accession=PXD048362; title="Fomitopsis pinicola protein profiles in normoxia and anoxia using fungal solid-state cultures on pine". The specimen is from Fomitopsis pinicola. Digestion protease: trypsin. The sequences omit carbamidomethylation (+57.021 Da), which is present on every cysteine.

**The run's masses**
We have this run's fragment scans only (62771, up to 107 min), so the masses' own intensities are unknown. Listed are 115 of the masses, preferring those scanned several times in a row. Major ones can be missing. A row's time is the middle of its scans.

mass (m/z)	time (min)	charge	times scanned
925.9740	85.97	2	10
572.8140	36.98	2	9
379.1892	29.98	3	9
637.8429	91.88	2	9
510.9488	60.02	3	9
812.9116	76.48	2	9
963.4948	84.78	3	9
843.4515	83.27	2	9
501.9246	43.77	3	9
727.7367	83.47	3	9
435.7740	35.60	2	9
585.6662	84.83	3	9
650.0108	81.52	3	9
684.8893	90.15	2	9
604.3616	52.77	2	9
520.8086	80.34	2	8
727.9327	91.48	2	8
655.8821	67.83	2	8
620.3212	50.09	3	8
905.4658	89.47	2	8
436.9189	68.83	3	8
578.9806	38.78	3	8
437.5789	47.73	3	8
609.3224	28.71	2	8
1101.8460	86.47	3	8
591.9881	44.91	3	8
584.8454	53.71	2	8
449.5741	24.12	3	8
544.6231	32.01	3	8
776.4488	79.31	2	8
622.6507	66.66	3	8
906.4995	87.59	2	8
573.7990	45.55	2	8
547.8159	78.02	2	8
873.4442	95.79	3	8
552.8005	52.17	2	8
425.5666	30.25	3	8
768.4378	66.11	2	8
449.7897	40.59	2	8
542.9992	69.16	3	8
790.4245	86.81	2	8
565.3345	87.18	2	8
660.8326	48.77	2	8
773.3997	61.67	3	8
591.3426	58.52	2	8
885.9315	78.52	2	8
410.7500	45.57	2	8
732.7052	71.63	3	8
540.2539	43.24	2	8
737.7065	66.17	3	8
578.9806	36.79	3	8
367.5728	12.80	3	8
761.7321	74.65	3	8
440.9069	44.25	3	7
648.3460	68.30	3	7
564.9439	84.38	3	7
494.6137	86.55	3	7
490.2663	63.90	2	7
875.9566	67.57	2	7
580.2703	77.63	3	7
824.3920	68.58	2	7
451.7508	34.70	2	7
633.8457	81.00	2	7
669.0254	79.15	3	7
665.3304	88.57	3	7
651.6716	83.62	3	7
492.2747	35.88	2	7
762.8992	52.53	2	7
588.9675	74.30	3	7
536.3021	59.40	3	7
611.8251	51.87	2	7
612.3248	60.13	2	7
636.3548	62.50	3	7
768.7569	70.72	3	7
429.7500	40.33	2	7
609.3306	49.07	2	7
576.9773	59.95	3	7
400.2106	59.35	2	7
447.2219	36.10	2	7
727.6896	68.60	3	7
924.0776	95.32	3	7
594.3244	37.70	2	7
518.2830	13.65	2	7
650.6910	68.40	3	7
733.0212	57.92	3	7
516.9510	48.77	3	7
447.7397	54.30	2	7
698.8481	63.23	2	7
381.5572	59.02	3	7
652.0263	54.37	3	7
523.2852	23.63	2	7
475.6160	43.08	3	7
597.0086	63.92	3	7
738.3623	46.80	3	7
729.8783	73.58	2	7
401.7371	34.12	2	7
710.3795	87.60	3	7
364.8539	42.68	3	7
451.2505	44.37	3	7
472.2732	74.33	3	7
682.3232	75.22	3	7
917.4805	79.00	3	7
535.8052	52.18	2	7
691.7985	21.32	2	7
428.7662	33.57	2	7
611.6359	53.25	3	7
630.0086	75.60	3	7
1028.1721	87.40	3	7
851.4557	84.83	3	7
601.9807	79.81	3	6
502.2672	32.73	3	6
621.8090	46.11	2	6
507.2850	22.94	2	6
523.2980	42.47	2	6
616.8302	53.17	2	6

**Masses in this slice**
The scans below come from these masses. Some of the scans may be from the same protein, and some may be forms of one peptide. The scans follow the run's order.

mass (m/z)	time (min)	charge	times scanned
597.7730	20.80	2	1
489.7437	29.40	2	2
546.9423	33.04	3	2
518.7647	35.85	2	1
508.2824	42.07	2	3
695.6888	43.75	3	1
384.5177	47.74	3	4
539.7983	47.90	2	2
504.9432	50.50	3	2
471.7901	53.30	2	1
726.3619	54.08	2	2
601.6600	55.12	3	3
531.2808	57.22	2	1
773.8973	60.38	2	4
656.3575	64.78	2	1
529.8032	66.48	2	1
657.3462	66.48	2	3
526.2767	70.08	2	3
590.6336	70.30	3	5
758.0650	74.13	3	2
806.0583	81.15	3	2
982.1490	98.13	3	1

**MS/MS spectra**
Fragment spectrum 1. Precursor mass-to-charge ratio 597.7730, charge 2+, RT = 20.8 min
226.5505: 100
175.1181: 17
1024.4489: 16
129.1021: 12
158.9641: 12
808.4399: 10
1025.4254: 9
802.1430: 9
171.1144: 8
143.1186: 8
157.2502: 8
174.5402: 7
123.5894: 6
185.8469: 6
Assignments: 175.12 y1; 1024.45 y8; 171.11 b2; 143.12 a2
Match: VADSFDQEQR
Assignment confidence: about even
Not ruled out: none close

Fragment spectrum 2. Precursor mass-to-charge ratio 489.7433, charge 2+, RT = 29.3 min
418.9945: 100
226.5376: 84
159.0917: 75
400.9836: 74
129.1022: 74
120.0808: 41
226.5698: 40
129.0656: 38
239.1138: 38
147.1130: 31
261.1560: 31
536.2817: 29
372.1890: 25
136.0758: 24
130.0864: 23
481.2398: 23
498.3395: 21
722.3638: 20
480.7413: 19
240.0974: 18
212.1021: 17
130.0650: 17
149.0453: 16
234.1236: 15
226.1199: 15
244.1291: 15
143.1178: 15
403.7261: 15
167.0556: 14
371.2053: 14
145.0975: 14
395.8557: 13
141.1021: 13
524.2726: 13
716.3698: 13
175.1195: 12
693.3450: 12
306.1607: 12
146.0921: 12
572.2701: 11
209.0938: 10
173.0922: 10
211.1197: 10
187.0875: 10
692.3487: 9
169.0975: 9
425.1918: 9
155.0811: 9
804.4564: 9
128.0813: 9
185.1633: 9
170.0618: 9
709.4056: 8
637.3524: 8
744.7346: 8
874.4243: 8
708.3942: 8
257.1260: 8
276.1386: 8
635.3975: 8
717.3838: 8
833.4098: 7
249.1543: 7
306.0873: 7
Assignments: 147.11 y1; 261.16 y2; 536.28 y4; 722.36 y5; 257.13 b2; 129.10 y1-H2O; 130.09 y1-NH3; 244.13 y2-NH3; 371.21 y3-H2O; 372.19 y3-NH3; 239.11 b2-H2O; 240.10 b2-NH3; 425.19 b3-H2O; 480.74 precursor-H2O^2; 120.08 imm. F; 159.09 imm. W; 481.24 precursor-H2O^2+i
Match: QQWFQNK
Assignment confidence: almost certain
Not ruled out: none close

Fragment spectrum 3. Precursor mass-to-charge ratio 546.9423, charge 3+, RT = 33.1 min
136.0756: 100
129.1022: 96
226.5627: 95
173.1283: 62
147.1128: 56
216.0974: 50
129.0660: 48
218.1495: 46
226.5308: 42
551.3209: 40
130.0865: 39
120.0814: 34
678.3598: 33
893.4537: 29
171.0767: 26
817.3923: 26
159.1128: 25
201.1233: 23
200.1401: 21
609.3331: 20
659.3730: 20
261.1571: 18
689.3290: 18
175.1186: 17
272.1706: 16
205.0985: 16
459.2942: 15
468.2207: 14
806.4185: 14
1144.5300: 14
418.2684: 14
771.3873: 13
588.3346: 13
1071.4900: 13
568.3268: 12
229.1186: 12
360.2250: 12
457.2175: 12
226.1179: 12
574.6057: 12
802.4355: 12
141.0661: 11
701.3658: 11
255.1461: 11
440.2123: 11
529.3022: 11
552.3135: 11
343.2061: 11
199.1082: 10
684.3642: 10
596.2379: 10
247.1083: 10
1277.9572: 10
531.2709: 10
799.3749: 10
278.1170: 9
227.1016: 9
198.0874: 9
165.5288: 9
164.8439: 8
Assignments: 147.11 y1; 261.16 y2; 360.23 y3; 459.29 y4; 588.33 y5; 659.37 y6; 689.33 b7; 817.39 b8; 129.10 y1-H2O; 130.09 y1-NH3; 799.37 b8-H2O; 120.08 imm. F; 136.08 imm. Y
Match: KPGFSGDQYAEVVNK
Assignment confidence: almost certain
Not ruled out: none close

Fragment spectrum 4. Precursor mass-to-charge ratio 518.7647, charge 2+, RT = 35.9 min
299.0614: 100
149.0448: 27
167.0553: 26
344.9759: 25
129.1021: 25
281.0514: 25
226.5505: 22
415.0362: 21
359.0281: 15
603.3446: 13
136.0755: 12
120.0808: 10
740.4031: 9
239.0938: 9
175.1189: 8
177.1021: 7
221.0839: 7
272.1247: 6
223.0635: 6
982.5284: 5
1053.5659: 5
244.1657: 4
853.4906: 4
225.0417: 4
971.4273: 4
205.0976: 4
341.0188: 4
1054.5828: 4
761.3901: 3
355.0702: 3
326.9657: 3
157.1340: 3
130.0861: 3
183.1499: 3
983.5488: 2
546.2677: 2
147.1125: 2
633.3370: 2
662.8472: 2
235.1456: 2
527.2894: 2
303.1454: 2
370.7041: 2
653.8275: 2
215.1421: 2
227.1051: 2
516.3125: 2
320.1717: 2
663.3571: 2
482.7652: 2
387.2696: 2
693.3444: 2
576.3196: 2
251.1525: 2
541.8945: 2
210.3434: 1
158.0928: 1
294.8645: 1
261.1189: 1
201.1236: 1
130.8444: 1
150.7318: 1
Assignments: 147.11 y1; 244.17 y2; 576.32 y6; 633.34 y7; 761.39 y9; 205.10 b2; 129.10 y1-H2O; 130.09 y1-NH3; 177.10 a2; 120.08 imm. F
Match: GFAGAGGGFAPK
Assignment confidence: highly likely
Not ruled out: none close

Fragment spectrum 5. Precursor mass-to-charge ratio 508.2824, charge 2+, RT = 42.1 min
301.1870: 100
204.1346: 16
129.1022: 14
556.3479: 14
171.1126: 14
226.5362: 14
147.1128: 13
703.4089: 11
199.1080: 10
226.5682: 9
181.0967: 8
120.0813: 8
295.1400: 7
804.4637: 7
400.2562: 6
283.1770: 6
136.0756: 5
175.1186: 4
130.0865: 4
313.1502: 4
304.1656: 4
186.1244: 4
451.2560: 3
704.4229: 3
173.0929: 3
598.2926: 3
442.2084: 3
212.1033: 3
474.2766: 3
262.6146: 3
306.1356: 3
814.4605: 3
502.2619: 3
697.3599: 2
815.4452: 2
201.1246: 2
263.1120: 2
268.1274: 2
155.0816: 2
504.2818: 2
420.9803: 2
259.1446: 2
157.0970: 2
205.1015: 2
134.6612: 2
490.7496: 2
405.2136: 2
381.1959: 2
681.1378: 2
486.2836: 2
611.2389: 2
Assignments: 147.11 y1; 204.13 y2; 301.19 y3; 400.26 y4; 556.35 y6; 703.41 y7; 804.46 y8; 451.26 y9^2; 212.10 b3; 313.15 b4; 129.10 y1-H2O; 130.09 y1-NH3; 186.12 y2-H2O; 283.18 y3-H2O; 295.14 b4-H2O; 442.21 b5-H2O; 598.29 b7-H2O; 697.36 b8-H2O; 155.08 internal-GP; 157.10 internal-GV; 171.11 internal-PT-CO; 181.10 internal-PT-H2O; 199.11 internal-PT; 304.17 internal-FGV; 405.21 internal-TFGV; 120.08 imm. F
Match: GGPTFGVVPGK
Assignment confidence: almost certain
Not ruled out: none close

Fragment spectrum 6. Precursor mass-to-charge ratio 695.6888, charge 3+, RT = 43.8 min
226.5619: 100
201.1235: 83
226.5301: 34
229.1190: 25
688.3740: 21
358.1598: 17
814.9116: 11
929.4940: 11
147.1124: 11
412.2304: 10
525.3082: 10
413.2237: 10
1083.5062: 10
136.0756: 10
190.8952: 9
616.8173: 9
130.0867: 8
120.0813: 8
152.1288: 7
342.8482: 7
Assignments: 147.11 y1; 412.23 y3; 525.31 y4; 688.37 y5; 413.22 y6^2; 814.91 y14^2; 229.12 b2; 358.16 b3; 130.09 y1-NH3; 201.12 a2; 136.08 imm. Y
Match: DIEVDGHGPLNIHYIHQK
Assignment confidence: highly likely
Not ruled out: none close

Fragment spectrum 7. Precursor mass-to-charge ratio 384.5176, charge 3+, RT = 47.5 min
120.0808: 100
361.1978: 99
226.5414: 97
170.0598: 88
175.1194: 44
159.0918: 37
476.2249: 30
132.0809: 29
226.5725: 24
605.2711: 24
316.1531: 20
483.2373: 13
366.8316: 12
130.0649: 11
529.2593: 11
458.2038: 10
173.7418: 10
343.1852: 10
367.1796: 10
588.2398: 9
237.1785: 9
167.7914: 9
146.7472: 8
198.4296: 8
Assignments: 175.12 y1; 361.20 y2; 476.22 y3; 483.24 y7^2; 343.19 b2; 529.26 b4; 605.27 y4-H2O; 120.08 imm. F; 159.09 imm. W
Match: WREGFDWR
Assignment confidence: almost certain
Not ruled out: none close

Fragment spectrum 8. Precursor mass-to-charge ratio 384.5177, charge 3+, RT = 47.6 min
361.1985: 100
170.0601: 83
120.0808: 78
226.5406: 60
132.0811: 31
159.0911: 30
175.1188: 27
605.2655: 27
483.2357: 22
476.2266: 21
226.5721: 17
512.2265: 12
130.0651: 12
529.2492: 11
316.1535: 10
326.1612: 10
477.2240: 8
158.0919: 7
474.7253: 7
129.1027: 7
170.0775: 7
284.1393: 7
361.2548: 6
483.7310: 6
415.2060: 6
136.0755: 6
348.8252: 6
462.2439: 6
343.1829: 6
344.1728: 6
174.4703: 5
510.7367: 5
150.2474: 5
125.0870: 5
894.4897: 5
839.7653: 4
The same precursor as scan 7 and at about the same time. The peaks in common include scan 7's b2, b4, y1, y2, y3 and y7^2.
Assignments: 175.12 y1; 361.20 y2; 476.23 y3; 483.24 y7^2; 343.18 b2; 529.25 b4; 158.09 y1-NH3; 344.17 y2-NH3; 474.73 y7-NH3^2; 326.16 b2-NH3; 512.23 b4-NH3; 120.08 imm. F; 159.09 imm. W
Match: WREGFDWR
Assignment confidence: almost certain
Not ruled out: none close

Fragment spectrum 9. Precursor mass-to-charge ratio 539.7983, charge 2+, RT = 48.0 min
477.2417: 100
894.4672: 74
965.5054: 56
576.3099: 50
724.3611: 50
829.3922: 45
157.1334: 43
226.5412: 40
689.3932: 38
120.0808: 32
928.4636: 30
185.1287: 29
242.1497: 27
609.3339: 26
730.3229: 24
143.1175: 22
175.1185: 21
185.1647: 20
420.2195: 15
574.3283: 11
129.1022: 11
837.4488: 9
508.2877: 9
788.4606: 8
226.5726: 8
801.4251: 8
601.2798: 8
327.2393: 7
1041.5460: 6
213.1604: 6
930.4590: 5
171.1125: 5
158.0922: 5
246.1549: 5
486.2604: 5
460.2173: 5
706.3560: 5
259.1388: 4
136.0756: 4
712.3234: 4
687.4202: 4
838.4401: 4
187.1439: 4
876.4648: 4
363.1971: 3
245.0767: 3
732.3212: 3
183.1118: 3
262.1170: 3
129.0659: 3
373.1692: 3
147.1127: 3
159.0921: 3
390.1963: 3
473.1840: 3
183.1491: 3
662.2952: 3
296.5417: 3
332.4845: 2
Assignments: 175.12 y1; 246.15 y2; 508.29 y4; 609.33 y5; 724.36 y6; 837.45 y7; 894.47 y8; 965.51 y9; 185.13 b2; 242.15 b3; 158.09 y1-NH3; 706.36 y6-H2O; 876.46 y8-H2O; 157.13 a2; 136.08 imm. Y
Match: IAGIDTYVAR
Assignment confidence: almost certain
Not ruled out: none close

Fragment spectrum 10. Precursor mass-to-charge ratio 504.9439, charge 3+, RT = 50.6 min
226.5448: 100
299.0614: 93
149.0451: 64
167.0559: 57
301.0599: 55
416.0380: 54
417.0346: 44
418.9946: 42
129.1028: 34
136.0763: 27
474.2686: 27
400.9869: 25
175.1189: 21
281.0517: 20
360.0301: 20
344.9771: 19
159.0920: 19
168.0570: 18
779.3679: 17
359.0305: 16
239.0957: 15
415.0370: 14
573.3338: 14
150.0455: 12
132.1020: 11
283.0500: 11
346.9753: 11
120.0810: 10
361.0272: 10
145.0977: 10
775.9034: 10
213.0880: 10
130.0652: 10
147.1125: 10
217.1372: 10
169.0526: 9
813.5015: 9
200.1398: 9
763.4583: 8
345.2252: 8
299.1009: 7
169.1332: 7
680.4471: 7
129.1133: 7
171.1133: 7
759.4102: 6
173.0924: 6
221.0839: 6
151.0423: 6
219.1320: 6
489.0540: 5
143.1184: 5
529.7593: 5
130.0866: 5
Assignments: 175.12 y1; 345.23 y3; 474.27 y4; 573.33 y5; 759.41 y6; 200.14 b2; 129.11 imm. R; 159.09 imm. W
Match: AKQITPDWVEAVR
Assignment confidence: highly likely
Not ruled out: none close

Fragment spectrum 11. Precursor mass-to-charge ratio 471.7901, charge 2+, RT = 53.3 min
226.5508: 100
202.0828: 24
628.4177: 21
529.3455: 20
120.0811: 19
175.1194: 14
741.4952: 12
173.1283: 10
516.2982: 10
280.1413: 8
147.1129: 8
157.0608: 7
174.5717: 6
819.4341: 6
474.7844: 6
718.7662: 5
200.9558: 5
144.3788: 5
Assignments: 175.12 y1; 529.35 y4; 628.42 y5; 741.50 y6; 202.08 b2
Match: SNLVQLIR
Assignment confidence: highly likely
Not ruled out: none close

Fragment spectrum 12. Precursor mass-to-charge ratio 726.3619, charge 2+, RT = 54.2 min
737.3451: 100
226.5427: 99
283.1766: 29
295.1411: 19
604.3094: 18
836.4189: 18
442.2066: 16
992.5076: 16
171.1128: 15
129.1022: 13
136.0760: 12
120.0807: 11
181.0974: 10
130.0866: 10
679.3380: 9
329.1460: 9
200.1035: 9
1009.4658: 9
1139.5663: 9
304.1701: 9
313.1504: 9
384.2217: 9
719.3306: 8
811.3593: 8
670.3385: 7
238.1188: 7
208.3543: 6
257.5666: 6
Against scan 5, this peptide measures about 436.16 Da heavier. Shared peaks include that scan's b4. Shifted by that mass: scan 5's y3 to 737.35 (y7 here), y4 to 836.42 (y8 here), y6 to 992.51 (y10 here), y7 to 1139.57 (y11 here).
Assignments: 737.35 y7; 836.42 y8; 992.51 y10; 1139.57 y11; 313.15 b4; 719.33 y7-H2O; 295.14 b4-H2O; 442.21 b5-H2O; 283.18 internal-PGK; 384.22 internal-PGKT; 604.31 internal-PGKTGY; 120.08 imm. F; 136.08 imm. Y
Match: GGPTFGVVPGKTGYD
Assignment confidence: highly likely
Not ruled out: none close

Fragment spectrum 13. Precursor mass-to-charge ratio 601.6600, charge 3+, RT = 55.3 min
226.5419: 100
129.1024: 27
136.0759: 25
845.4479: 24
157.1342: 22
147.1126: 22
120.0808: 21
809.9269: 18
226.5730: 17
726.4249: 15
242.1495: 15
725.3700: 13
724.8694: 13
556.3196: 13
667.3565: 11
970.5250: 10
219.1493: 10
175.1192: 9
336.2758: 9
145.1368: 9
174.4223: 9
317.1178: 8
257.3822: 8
Assignments: 147.11 y1; 970.53 y9; 667.36 y12^2; 724.87 y13^2; 809.93 y15^2; 845.45 y16^2; 242.15 b3; 129.10 y1-H2O; 725.37 y7-H2O; 157.13 a2; 136.08 imm. Y
Match: IAGIDTYVARPAELGEK
Assignment confidence: highly likely
Not ruled out: none close

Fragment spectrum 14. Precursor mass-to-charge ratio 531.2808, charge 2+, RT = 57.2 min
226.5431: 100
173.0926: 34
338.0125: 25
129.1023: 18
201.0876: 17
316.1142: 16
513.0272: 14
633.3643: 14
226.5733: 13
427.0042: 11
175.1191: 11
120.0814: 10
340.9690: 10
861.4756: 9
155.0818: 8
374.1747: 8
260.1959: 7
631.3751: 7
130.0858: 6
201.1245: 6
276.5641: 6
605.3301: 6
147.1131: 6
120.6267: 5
Assignments: 147.11 y1; 260.20 y2; 633.36 y5; 861.48 y7; 201.09 b2; 316.11 b3; 129.10 y1-H2O; 130.09 y1-NH3; 173.09 a2; 374.17 internal-MIE
Match: AEDIMIEIK
Assignment confidence: almost certain
Not ruled out: none close

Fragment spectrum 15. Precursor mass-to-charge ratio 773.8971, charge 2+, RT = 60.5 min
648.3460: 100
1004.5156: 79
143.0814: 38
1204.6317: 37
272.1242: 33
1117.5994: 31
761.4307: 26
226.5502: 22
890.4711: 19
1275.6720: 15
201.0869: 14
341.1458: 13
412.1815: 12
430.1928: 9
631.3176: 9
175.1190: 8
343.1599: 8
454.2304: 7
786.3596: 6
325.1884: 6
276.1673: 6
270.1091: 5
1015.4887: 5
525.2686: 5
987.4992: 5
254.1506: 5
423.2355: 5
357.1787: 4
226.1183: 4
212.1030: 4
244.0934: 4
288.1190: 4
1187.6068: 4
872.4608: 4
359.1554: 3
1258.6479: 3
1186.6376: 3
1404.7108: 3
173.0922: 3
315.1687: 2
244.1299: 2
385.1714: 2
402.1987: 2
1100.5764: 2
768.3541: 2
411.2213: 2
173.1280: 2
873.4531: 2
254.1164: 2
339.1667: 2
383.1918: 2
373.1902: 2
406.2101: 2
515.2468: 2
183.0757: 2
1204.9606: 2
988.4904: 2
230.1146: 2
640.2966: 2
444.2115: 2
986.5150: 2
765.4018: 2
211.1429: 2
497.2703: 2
Assignments: 175.12 y1; 276.17 y2; 423.24 y3; 648.35 y5; 761.43 y6; 890.47 y7; 1004.52 y8; 1117.60 y9; 1204.63 y10; 1275.67 y11; 1404.71 y12; 143.08 b2; 272.12 b3; 343.16 b4; 430.19 b5; 786.36 b8; 406.21 y3-NH3; 631.32 y5-NH3; 872.46 y7-H2O; 873.45 y7-NH3; 1100.58 y9-NH3; 1187.61 y10-NH3; 1258.65 y11-NH3; 254.12 b3-H2O; 412.18 b5-H2O; 525.27 b6-H2O; 640.30 b7-NH3; 768.35 b8-H2O; 244.13 a3; 315.17 a4; 402.20 a5; 173.09 internal-AE-CO; 183.08 internal-AE-H2O; 201.09 internal-AE; 211.14 internal-IP; 226.12 internal-PQ; 244.09 internal-NE; 270.11 internal-EAS-H2O; 288.12 internal-EAS; 339.17 internal-INE-H2O; 357.18 internal-INE; 359.16 internal-AEAS; 444.21 internal-SINE; 454.23 internal-NEIP
Match: AAEASINEIPQFTR
Assignment confidence: almost certain
Not ruled out: none close

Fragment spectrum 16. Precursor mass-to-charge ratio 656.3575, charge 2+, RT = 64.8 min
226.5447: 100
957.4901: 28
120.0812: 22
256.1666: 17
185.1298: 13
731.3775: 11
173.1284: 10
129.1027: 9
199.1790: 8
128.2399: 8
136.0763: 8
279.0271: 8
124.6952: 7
Assignments: 731.38 y7; 957.49 y9; 185.13 b2; 256.17 b3
Match: ALAVPEPLMSAGR
Assignment confidence: highly likely
Not ruled out: none close

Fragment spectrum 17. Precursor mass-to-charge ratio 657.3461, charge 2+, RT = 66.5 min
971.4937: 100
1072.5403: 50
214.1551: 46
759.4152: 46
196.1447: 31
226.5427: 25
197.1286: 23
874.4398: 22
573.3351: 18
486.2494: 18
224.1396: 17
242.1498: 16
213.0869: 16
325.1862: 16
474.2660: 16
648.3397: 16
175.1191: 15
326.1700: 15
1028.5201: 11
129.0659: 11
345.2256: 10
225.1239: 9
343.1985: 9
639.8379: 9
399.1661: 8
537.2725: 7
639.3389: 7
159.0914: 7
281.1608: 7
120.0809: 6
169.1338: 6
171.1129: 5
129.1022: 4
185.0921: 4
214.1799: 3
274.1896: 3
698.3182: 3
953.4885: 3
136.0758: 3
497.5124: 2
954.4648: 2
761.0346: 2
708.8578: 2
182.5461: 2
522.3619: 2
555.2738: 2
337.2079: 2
Against scan 10, this peptide measures about 199.13 Da lighter. Shared peaks include scan 10's y1, y3, y4, y5 and y6.
Assignments: 175.12 y1; 274.19 y2; 345.23 y3; 474.27 y4; 573.34 y5; 759.42 y6; 874.44 y7; 971.49 y8; 486.25 y8^2; 1072.54 y9; 242.15 b2; 343.20 b3; 555.27 b5; 953.49 y8-H2O; 954.46 y8-NH3; 224.14 b2-H2O; 225.12 b2-NH3; 325.19 b3-H2O; 326.17 b3-NH3; 537.27 b5-H2O; 214.16 a2; 648.34 precursor-H2O^2; 171.11 internal-AV; 185.09 internal-PD-CO; 213.09 internal-PD; 399.17 internal-PDW; 698.32 internal-PDWVEA; 159.09 imm. W
Match: QITPDWVEAVR
Assignment confidence: almost certain
Not ruled out: none close

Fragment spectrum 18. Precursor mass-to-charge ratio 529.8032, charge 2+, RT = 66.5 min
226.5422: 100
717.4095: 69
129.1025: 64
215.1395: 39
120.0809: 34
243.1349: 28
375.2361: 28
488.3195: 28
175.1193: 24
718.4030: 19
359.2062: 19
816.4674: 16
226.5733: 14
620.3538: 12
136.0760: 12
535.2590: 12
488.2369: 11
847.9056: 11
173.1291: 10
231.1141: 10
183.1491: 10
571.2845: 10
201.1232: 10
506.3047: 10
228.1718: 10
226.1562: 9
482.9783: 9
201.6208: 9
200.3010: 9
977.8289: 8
Assignments: 175.12 y1; 506.30 y4; 620.35 y5; 717.41 y6; 359.21 y6^2; 816.47 y7; 243.13 b2; 215.14 a2; 120.08 imm. F
Match: ELVPNFAIR
Assignment confidence: almost certain
Not ruled out: none close

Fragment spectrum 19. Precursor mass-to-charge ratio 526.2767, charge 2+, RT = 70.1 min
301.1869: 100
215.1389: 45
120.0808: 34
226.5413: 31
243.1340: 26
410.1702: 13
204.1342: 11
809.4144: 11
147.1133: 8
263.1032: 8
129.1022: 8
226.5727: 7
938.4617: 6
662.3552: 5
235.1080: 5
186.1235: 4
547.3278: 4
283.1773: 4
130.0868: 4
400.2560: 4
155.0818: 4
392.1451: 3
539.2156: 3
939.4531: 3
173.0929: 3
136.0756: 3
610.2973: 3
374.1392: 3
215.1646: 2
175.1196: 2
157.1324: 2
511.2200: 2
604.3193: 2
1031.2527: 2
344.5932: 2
Assignments: 147.11 y1; 204.13 y2; 301.19 y3; 400.26 y4; 547.33 y5; 662.36 y6; 809.41 y7; 938.46 y8; 243.13 b2; 129.10 y1-H2O; 130.09 y1-NH3; 186.12 y2-H2O; 283.18 y3-H2O; 215.14 a2; 155.08 internal-PG; 235.11 internal-FD-CO; 263.10 internal-FD; 392.15 internal-EFD; 410.17 internal-FDF; 539.22 internal-EFDF; 120.08 imm. F
Match: IEFDFVPGK
Assignment confidence: almost certain
Not ruled out: none close

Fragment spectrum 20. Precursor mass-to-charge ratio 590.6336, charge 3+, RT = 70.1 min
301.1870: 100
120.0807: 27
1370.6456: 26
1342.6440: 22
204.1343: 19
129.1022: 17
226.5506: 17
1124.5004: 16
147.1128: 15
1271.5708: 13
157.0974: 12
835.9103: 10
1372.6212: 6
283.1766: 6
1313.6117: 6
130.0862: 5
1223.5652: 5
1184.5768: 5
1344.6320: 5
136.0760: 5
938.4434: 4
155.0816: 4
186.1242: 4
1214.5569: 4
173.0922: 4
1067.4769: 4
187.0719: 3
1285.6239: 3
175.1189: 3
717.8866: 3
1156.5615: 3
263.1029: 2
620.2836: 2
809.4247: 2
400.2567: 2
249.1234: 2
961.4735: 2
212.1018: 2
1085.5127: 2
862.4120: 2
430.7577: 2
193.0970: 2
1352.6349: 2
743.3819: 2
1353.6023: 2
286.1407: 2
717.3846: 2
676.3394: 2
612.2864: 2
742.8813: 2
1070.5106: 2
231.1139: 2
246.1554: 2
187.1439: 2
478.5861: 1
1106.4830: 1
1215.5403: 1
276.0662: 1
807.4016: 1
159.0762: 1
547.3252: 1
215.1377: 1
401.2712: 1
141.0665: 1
Compared with scan 19, the neutral mass is about 718.34 Da heavier. The peaks in common include scan 19's y1, y2, y3, y4, y5 and y7. Shifted by that mass: scan 19's b2 to 961.47 (b8 here).
Assignments: 147.11 y1; 204.13 y2; 301.19 y3; 400.26 y4; 547.33 y5; 809.42 y7; 742.88 y12^2; 807.40 y13^2; 835.91 y14^2; 157.10 b2; 286.14 b3; 961.47 b8; 1223.57 b10; 612.29 b10^2; 1370.65 b11; 130.09 y1-NH3; 186.12 y2-H2O; 283.18 y3-H2O; 1352.63 b11-H2O; 1353.60 b11-NH3; 129.10 a2; 1342.64 a11; 155.08 internal-PG; 159.08 internal-GE-CO; 187.07 internal-GE; 263.10 internal-FD; 120.08 imm. F; 136.08 imm. Y; 743.38 y12^2+i
Match: VGENYRIEFDFVPGK
Assignment confidence: almost certain
Not ruled out: none close

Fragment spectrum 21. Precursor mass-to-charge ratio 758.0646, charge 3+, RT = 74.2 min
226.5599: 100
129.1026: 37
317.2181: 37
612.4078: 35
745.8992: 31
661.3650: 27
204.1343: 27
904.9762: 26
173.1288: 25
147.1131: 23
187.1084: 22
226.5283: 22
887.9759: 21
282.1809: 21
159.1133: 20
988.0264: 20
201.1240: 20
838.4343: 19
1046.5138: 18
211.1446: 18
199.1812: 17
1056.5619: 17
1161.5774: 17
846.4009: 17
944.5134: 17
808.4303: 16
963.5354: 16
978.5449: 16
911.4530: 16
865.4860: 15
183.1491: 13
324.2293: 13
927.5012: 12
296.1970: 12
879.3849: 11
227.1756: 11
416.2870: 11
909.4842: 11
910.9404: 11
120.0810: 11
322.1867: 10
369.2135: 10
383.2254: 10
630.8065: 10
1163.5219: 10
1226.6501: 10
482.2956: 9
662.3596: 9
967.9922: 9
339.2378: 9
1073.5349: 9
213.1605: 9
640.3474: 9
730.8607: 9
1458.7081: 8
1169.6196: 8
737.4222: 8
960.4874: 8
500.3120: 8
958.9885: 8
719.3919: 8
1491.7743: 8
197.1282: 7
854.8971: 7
Assignments: 322.19 y2; 661.37 y5; 808.43 y6; 909.48 y7; 1161.58 y9; 730.86 y12^2; 910.94 y15^2; 339.24 b3; 1226.65 b11; 865.49 b8-H2O; 120.08 imm. F
Match: KPLLLSCAEVDHTFPLEFR
Assignment confidence: highly likely
Not ruled out: none close
Further peaks fit a co-eluting peptide: VSLSLVANPSHLEAEDPVVLGK/3 at m/z 758.75, with 147.11 y1; 187.11 b2; 204.13 y2; 317.22 y3; 416.29 y4; 612.41 y6; 1056.56 y10

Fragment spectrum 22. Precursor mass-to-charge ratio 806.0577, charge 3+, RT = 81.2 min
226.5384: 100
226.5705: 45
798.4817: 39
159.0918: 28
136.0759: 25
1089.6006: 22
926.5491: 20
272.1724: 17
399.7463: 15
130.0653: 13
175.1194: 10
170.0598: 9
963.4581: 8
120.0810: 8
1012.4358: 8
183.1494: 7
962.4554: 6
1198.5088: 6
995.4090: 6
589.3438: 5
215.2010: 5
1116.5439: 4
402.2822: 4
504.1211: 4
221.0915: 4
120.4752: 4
Assignments: 175.12 y1; 402.28 y3; 798.48 y7; 399.75 y7^2; 926.55 y9; 1089.60 y10; 1012.44 b9; 1198.51 b10; 995.41 b9-NH3; 221.09 internal-YG; 136.08 imm. Y; 159.09 imm. W
Match: WPDELENAGWEYGAPLADVKR
Assignment confidence: highly likely
Not ruled out: none close

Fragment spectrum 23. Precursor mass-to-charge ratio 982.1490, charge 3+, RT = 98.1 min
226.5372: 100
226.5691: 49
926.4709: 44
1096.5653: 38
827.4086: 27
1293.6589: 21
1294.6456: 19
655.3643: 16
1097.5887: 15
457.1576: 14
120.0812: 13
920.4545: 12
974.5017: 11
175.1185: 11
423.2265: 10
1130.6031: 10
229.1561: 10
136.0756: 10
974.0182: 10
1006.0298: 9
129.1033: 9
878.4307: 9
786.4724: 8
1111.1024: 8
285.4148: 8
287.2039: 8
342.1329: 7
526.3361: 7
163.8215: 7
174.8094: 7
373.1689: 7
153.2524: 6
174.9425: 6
Assignments: 175.12 y1; 655.36 y5; 827.41 y7; 926.47 y8; 1096.57 y10; 373.17 b4; 920.45 b8; 1130.60 b10; 1293.66 b11; 129.10 a2; 342.13 internal-PED; 457.16 internal-PEDD; 120.08 imm. F; 136.08 imm. Y
Match: VGTDDYIRPIYPEDDVGIVGDYLGFR
Assignment confidence: highly likely
Not ruled out: none close

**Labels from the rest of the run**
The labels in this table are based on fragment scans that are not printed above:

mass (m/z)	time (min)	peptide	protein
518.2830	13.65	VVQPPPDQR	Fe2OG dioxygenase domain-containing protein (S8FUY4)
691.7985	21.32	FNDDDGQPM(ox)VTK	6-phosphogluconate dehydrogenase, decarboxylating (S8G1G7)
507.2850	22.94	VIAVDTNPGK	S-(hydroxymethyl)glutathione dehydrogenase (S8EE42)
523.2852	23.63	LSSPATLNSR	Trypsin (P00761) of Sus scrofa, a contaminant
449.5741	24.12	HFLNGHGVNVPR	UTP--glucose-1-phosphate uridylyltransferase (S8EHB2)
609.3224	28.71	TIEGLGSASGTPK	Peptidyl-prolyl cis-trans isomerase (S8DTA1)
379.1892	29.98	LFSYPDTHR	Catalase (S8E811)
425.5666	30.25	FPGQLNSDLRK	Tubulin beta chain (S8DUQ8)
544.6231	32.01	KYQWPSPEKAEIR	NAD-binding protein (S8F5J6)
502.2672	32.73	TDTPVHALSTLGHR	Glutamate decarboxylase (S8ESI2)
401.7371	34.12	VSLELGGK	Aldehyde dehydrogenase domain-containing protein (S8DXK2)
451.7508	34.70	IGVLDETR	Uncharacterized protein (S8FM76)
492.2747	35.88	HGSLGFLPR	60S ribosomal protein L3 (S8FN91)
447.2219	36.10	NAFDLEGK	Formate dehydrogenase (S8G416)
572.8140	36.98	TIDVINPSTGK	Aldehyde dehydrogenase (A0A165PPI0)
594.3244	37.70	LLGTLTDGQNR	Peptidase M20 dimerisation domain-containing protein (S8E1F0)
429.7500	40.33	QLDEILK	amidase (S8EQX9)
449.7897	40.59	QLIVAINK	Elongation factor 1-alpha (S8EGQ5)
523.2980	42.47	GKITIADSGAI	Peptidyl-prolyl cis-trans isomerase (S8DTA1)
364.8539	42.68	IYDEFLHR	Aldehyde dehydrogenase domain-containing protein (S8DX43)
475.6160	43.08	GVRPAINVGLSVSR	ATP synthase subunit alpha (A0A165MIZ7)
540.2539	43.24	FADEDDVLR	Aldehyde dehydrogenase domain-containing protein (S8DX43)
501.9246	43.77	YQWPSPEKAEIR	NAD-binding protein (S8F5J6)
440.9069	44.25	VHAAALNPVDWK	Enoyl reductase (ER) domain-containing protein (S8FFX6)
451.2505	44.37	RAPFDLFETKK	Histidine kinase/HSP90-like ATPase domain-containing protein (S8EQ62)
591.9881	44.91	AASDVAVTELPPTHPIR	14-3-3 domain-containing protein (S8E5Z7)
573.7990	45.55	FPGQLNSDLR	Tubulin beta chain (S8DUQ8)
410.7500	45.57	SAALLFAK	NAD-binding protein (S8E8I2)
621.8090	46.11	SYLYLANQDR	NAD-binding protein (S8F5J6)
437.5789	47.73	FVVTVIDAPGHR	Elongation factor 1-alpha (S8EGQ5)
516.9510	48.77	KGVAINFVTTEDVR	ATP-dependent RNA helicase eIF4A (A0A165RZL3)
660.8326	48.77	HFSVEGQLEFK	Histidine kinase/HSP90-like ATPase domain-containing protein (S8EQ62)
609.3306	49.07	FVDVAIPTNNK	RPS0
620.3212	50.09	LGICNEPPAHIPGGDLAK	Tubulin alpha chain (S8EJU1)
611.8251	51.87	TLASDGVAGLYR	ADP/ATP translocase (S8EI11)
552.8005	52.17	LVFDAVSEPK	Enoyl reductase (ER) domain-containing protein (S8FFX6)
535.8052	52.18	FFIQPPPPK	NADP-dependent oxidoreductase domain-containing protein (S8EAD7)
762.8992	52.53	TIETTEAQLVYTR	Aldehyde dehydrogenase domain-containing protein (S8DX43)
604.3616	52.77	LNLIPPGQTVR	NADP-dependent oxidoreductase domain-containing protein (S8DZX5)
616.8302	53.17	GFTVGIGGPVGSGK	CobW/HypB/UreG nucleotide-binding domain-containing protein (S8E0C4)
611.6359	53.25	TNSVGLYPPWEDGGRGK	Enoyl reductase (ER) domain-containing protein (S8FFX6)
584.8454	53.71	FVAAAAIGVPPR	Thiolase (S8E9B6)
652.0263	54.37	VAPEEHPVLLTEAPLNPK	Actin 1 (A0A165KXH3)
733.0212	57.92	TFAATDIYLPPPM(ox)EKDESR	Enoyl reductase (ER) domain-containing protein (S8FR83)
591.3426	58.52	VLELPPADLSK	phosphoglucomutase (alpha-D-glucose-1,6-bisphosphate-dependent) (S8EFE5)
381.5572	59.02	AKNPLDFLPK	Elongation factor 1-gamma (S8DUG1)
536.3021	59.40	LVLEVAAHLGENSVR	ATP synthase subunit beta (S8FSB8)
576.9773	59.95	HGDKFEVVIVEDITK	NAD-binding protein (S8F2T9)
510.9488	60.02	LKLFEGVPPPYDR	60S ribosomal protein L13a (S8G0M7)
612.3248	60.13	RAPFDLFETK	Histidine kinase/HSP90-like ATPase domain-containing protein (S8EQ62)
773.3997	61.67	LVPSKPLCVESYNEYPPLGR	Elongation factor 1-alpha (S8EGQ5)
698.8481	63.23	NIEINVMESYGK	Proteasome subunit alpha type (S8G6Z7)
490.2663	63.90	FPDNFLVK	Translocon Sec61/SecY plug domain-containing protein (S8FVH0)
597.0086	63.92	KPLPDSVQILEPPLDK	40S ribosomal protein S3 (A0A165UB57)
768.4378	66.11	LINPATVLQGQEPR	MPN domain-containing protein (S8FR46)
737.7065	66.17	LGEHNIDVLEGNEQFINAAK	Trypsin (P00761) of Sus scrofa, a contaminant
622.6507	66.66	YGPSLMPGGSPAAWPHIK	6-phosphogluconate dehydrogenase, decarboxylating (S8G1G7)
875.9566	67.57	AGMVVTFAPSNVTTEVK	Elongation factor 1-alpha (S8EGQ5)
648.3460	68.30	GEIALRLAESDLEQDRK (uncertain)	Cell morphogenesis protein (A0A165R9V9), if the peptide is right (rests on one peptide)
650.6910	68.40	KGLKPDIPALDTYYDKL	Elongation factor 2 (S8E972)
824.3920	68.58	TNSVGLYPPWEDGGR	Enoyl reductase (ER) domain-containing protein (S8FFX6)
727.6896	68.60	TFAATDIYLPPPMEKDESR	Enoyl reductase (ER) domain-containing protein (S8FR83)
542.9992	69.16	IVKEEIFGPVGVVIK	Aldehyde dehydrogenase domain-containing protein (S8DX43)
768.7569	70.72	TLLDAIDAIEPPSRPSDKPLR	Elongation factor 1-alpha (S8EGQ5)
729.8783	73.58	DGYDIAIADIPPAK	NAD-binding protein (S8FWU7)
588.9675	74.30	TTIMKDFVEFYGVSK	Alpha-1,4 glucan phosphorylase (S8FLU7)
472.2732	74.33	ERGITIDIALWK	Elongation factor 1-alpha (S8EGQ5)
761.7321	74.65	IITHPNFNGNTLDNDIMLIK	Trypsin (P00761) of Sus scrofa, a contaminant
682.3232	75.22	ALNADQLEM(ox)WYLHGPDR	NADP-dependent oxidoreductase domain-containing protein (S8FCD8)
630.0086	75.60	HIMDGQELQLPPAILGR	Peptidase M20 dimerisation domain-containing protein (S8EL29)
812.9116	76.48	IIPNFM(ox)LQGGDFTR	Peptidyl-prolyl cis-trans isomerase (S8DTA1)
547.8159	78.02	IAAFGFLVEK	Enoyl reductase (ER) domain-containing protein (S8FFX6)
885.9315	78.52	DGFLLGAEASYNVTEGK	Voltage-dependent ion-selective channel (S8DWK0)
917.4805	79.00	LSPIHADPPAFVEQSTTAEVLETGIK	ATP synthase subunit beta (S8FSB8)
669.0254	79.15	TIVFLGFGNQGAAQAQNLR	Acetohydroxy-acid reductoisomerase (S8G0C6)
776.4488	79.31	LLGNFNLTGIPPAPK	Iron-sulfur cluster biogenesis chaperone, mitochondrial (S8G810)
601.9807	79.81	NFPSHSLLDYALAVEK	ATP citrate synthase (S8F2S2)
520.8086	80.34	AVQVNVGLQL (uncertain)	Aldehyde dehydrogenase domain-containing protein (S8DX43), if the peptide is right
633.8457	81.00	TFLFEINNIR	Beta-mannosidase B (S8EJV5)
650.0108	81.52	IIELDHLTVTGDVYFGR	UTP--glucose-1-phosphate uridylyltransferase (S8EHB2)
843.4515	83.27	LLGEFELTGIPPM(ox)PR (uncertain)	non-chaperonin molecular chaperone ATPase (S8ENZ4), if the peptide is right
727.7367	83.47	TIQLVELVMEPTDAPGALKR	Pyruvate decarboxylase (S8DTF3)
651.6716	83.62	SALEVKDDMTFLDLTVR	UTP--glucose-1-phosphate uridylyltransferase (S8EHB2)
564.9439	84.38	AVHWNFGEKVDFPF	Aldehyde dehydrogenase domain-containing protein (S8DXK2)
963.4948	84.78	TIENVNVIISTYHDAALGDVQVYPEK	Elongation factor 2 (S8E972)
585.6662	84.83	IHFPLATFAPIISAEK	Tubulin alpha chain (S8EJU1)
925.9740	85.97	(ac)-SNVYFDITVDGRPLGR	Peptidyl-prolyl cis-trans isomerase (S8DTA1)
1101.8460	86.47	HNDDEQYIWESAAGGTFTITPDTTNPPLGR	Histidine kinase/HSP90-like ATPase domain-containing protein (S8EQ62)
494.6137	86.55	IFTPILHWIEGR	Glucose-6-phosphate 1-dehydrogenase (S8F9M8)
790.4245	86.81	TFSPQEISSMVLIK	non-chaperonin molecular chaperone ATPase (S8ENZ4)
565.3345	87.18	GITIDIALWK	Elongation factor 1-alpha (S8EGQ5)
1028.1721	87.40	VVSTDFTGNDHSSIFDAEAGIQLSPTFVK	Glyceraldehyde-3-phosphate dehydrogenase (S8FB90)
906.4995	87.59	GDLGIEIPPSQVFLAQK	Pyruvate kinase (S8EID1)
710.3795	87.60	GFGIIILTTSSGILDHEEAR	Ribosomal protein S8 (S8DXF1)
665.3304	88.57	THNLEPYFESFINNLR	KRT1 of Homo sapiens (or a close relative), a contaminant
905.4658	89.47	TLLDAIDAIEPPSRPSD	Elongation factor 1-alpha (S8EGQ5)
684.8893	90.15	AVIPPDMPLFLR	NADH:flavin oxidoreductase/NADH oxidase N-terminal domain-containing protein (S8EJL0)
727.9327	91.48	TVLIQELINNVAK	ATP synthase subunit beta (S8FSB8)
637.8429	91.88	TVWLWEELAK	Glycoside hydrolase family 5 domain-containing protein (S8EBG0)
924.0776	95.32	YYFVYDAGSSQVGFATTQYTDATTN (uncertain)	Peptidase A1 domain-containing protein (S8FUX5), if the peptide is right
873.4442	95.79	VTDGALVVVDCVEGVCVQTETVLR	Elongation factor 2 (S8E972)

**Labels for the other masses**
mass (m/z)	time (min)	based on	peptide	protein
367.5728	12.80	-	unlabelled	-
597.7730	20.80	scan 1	VADSFDQEQR (uncertain)	HECT-type E3 ubiquitin transferase (S8E131), if the peptide is right
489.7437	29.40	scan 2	QQWFQNK	Epoxide hydrolase N-terminal domain-containing protein (S8E1H1)
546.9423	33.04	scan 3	KPGFSGDQYAEVVNK	Epoxide hydrolase N-terminal domain-containing protein (S8E1H1)
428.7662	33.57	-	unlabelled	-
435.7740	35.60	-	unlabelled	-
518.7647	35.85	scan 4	GFAGAGGGFAPK	HECT-type E3 ubiquitin transferase (S8E131)
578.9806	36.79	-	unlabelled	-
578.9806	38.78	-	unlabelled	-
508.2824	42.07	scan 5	GGPTFGVVPGK	Epoxide hydrolase N-terminal domain-containing protein (S8E1H1)
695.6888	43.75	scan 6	DIEVDGHGPLNIHYIHQK	Epoxide hydrolase N-terminal domain-containing protein (S8E1H1)
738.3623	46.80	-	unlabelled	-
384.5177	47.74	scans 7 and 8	WREGFDWR	Epoxide hydrolase N-terminal domain-containing protein (S8E1H1)
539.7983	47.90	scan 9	IAGIDTYVAR	Dienelactone hydrolase domain-containing protein (S8FM91)
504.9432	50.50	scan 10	AKQITPDWVEAVR	Dienelactone hydrolase domain-containing protein (S8FM91)
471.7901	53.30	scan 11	SNLVQLIR	Ras GTPase-activating protein (A0A165T675)
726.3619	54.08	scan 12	GGPTFGVVPGKTGYD	Epoxide hydrolase N-terminal domain-containing protein (S8E1H1)
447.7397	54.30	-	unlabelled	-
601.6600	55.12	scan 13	IAGIDTYVARPAELGEK	Dienelactone hydrolase domain-containing protein (S8FM91)
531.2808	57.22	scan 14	AEDIMIEIK	Dienelactone hydrolase domain-containing protein (S8FM91)
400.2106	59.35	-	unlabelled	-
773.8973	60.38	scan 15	AAEASINEIPQFTR	Epoxide hydrolase N-terminal domain-containing protein (S8E1H1)
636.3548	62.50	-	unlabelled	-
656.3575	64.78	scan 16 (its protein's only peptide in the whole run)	ALAVPEPLMSAGR	DUF2828 domain-containing protein (S8F9S4) (rests on one peptide)
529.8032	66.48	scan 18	ELVPNFAIR	HECT-type E3 ubiquitin transferase (S8E131)
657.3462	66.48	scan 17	QITPDWVEAVR	Dienelactone hydrolase domain-containing protein (S8FM91)
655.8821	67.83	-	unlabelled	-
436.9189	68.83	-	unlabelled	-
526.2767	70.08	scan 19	IEFDFVPGK	Dienelactone hydrolase domain-containing protein (S8FM91)
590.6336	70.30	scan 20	VGENYRIEFDFVPGK	Dienelactone hydrolase domain-containing protein (S8FM91)
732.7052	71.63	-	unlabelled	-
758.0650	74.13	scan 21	KPLLLSCAEVDHTFPLEFR	Dienelactone hydrolase domain-containing protein (S8FM91)
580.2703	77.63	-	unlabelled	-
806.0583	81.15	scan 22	WPDELENAGWEYGAPLADVKR	Epoxide hydrolase N-terminal domain-containing protein (S8E1H1)
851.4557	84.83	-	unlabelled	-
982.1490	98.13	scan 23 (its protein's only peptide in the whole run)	VGTDDYIRPIYPEDDVGIVGDYLGFR	mRNA-decapping enzyme C-terminal domain-containing protein (S8DRK5) (rests on one peptide)

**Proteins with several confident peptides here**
- Scans 2, 3, 5, 6, 7, 8, 12, 15 and 22: 8 peptides of Epoxide hydrolase N-terminal domain-containing protein (FOMPIDRAFT_1165064, S8E1H1, Fomitopsis schrenkii). These scans cover residues 27-47, 52-91, 148-162, 238-244 and 386-400 of its 400 residues.
- Scans 4 and 18: 2 peptides of HECT-type E3 ubiquitin transferase (FOMPIDRAFT_1148871, S8E131, Fomitopsis schrenkii). These scans cover residues 638-649 and 949-957 of its 1004 residues. Scan 1 may belong here too.
- Scans 9, 10, 13, 14, 17, 19, 20 and 21: 8 peptides of Dienelactone hydrolase domain-containing protein (FOMPIDRAFT_1030925, S8FM91, Fomitopsis schrenkii). These scans cover residues 29-45, 95-109, 113-125, 177-195 and 198-206 of its 258 residues.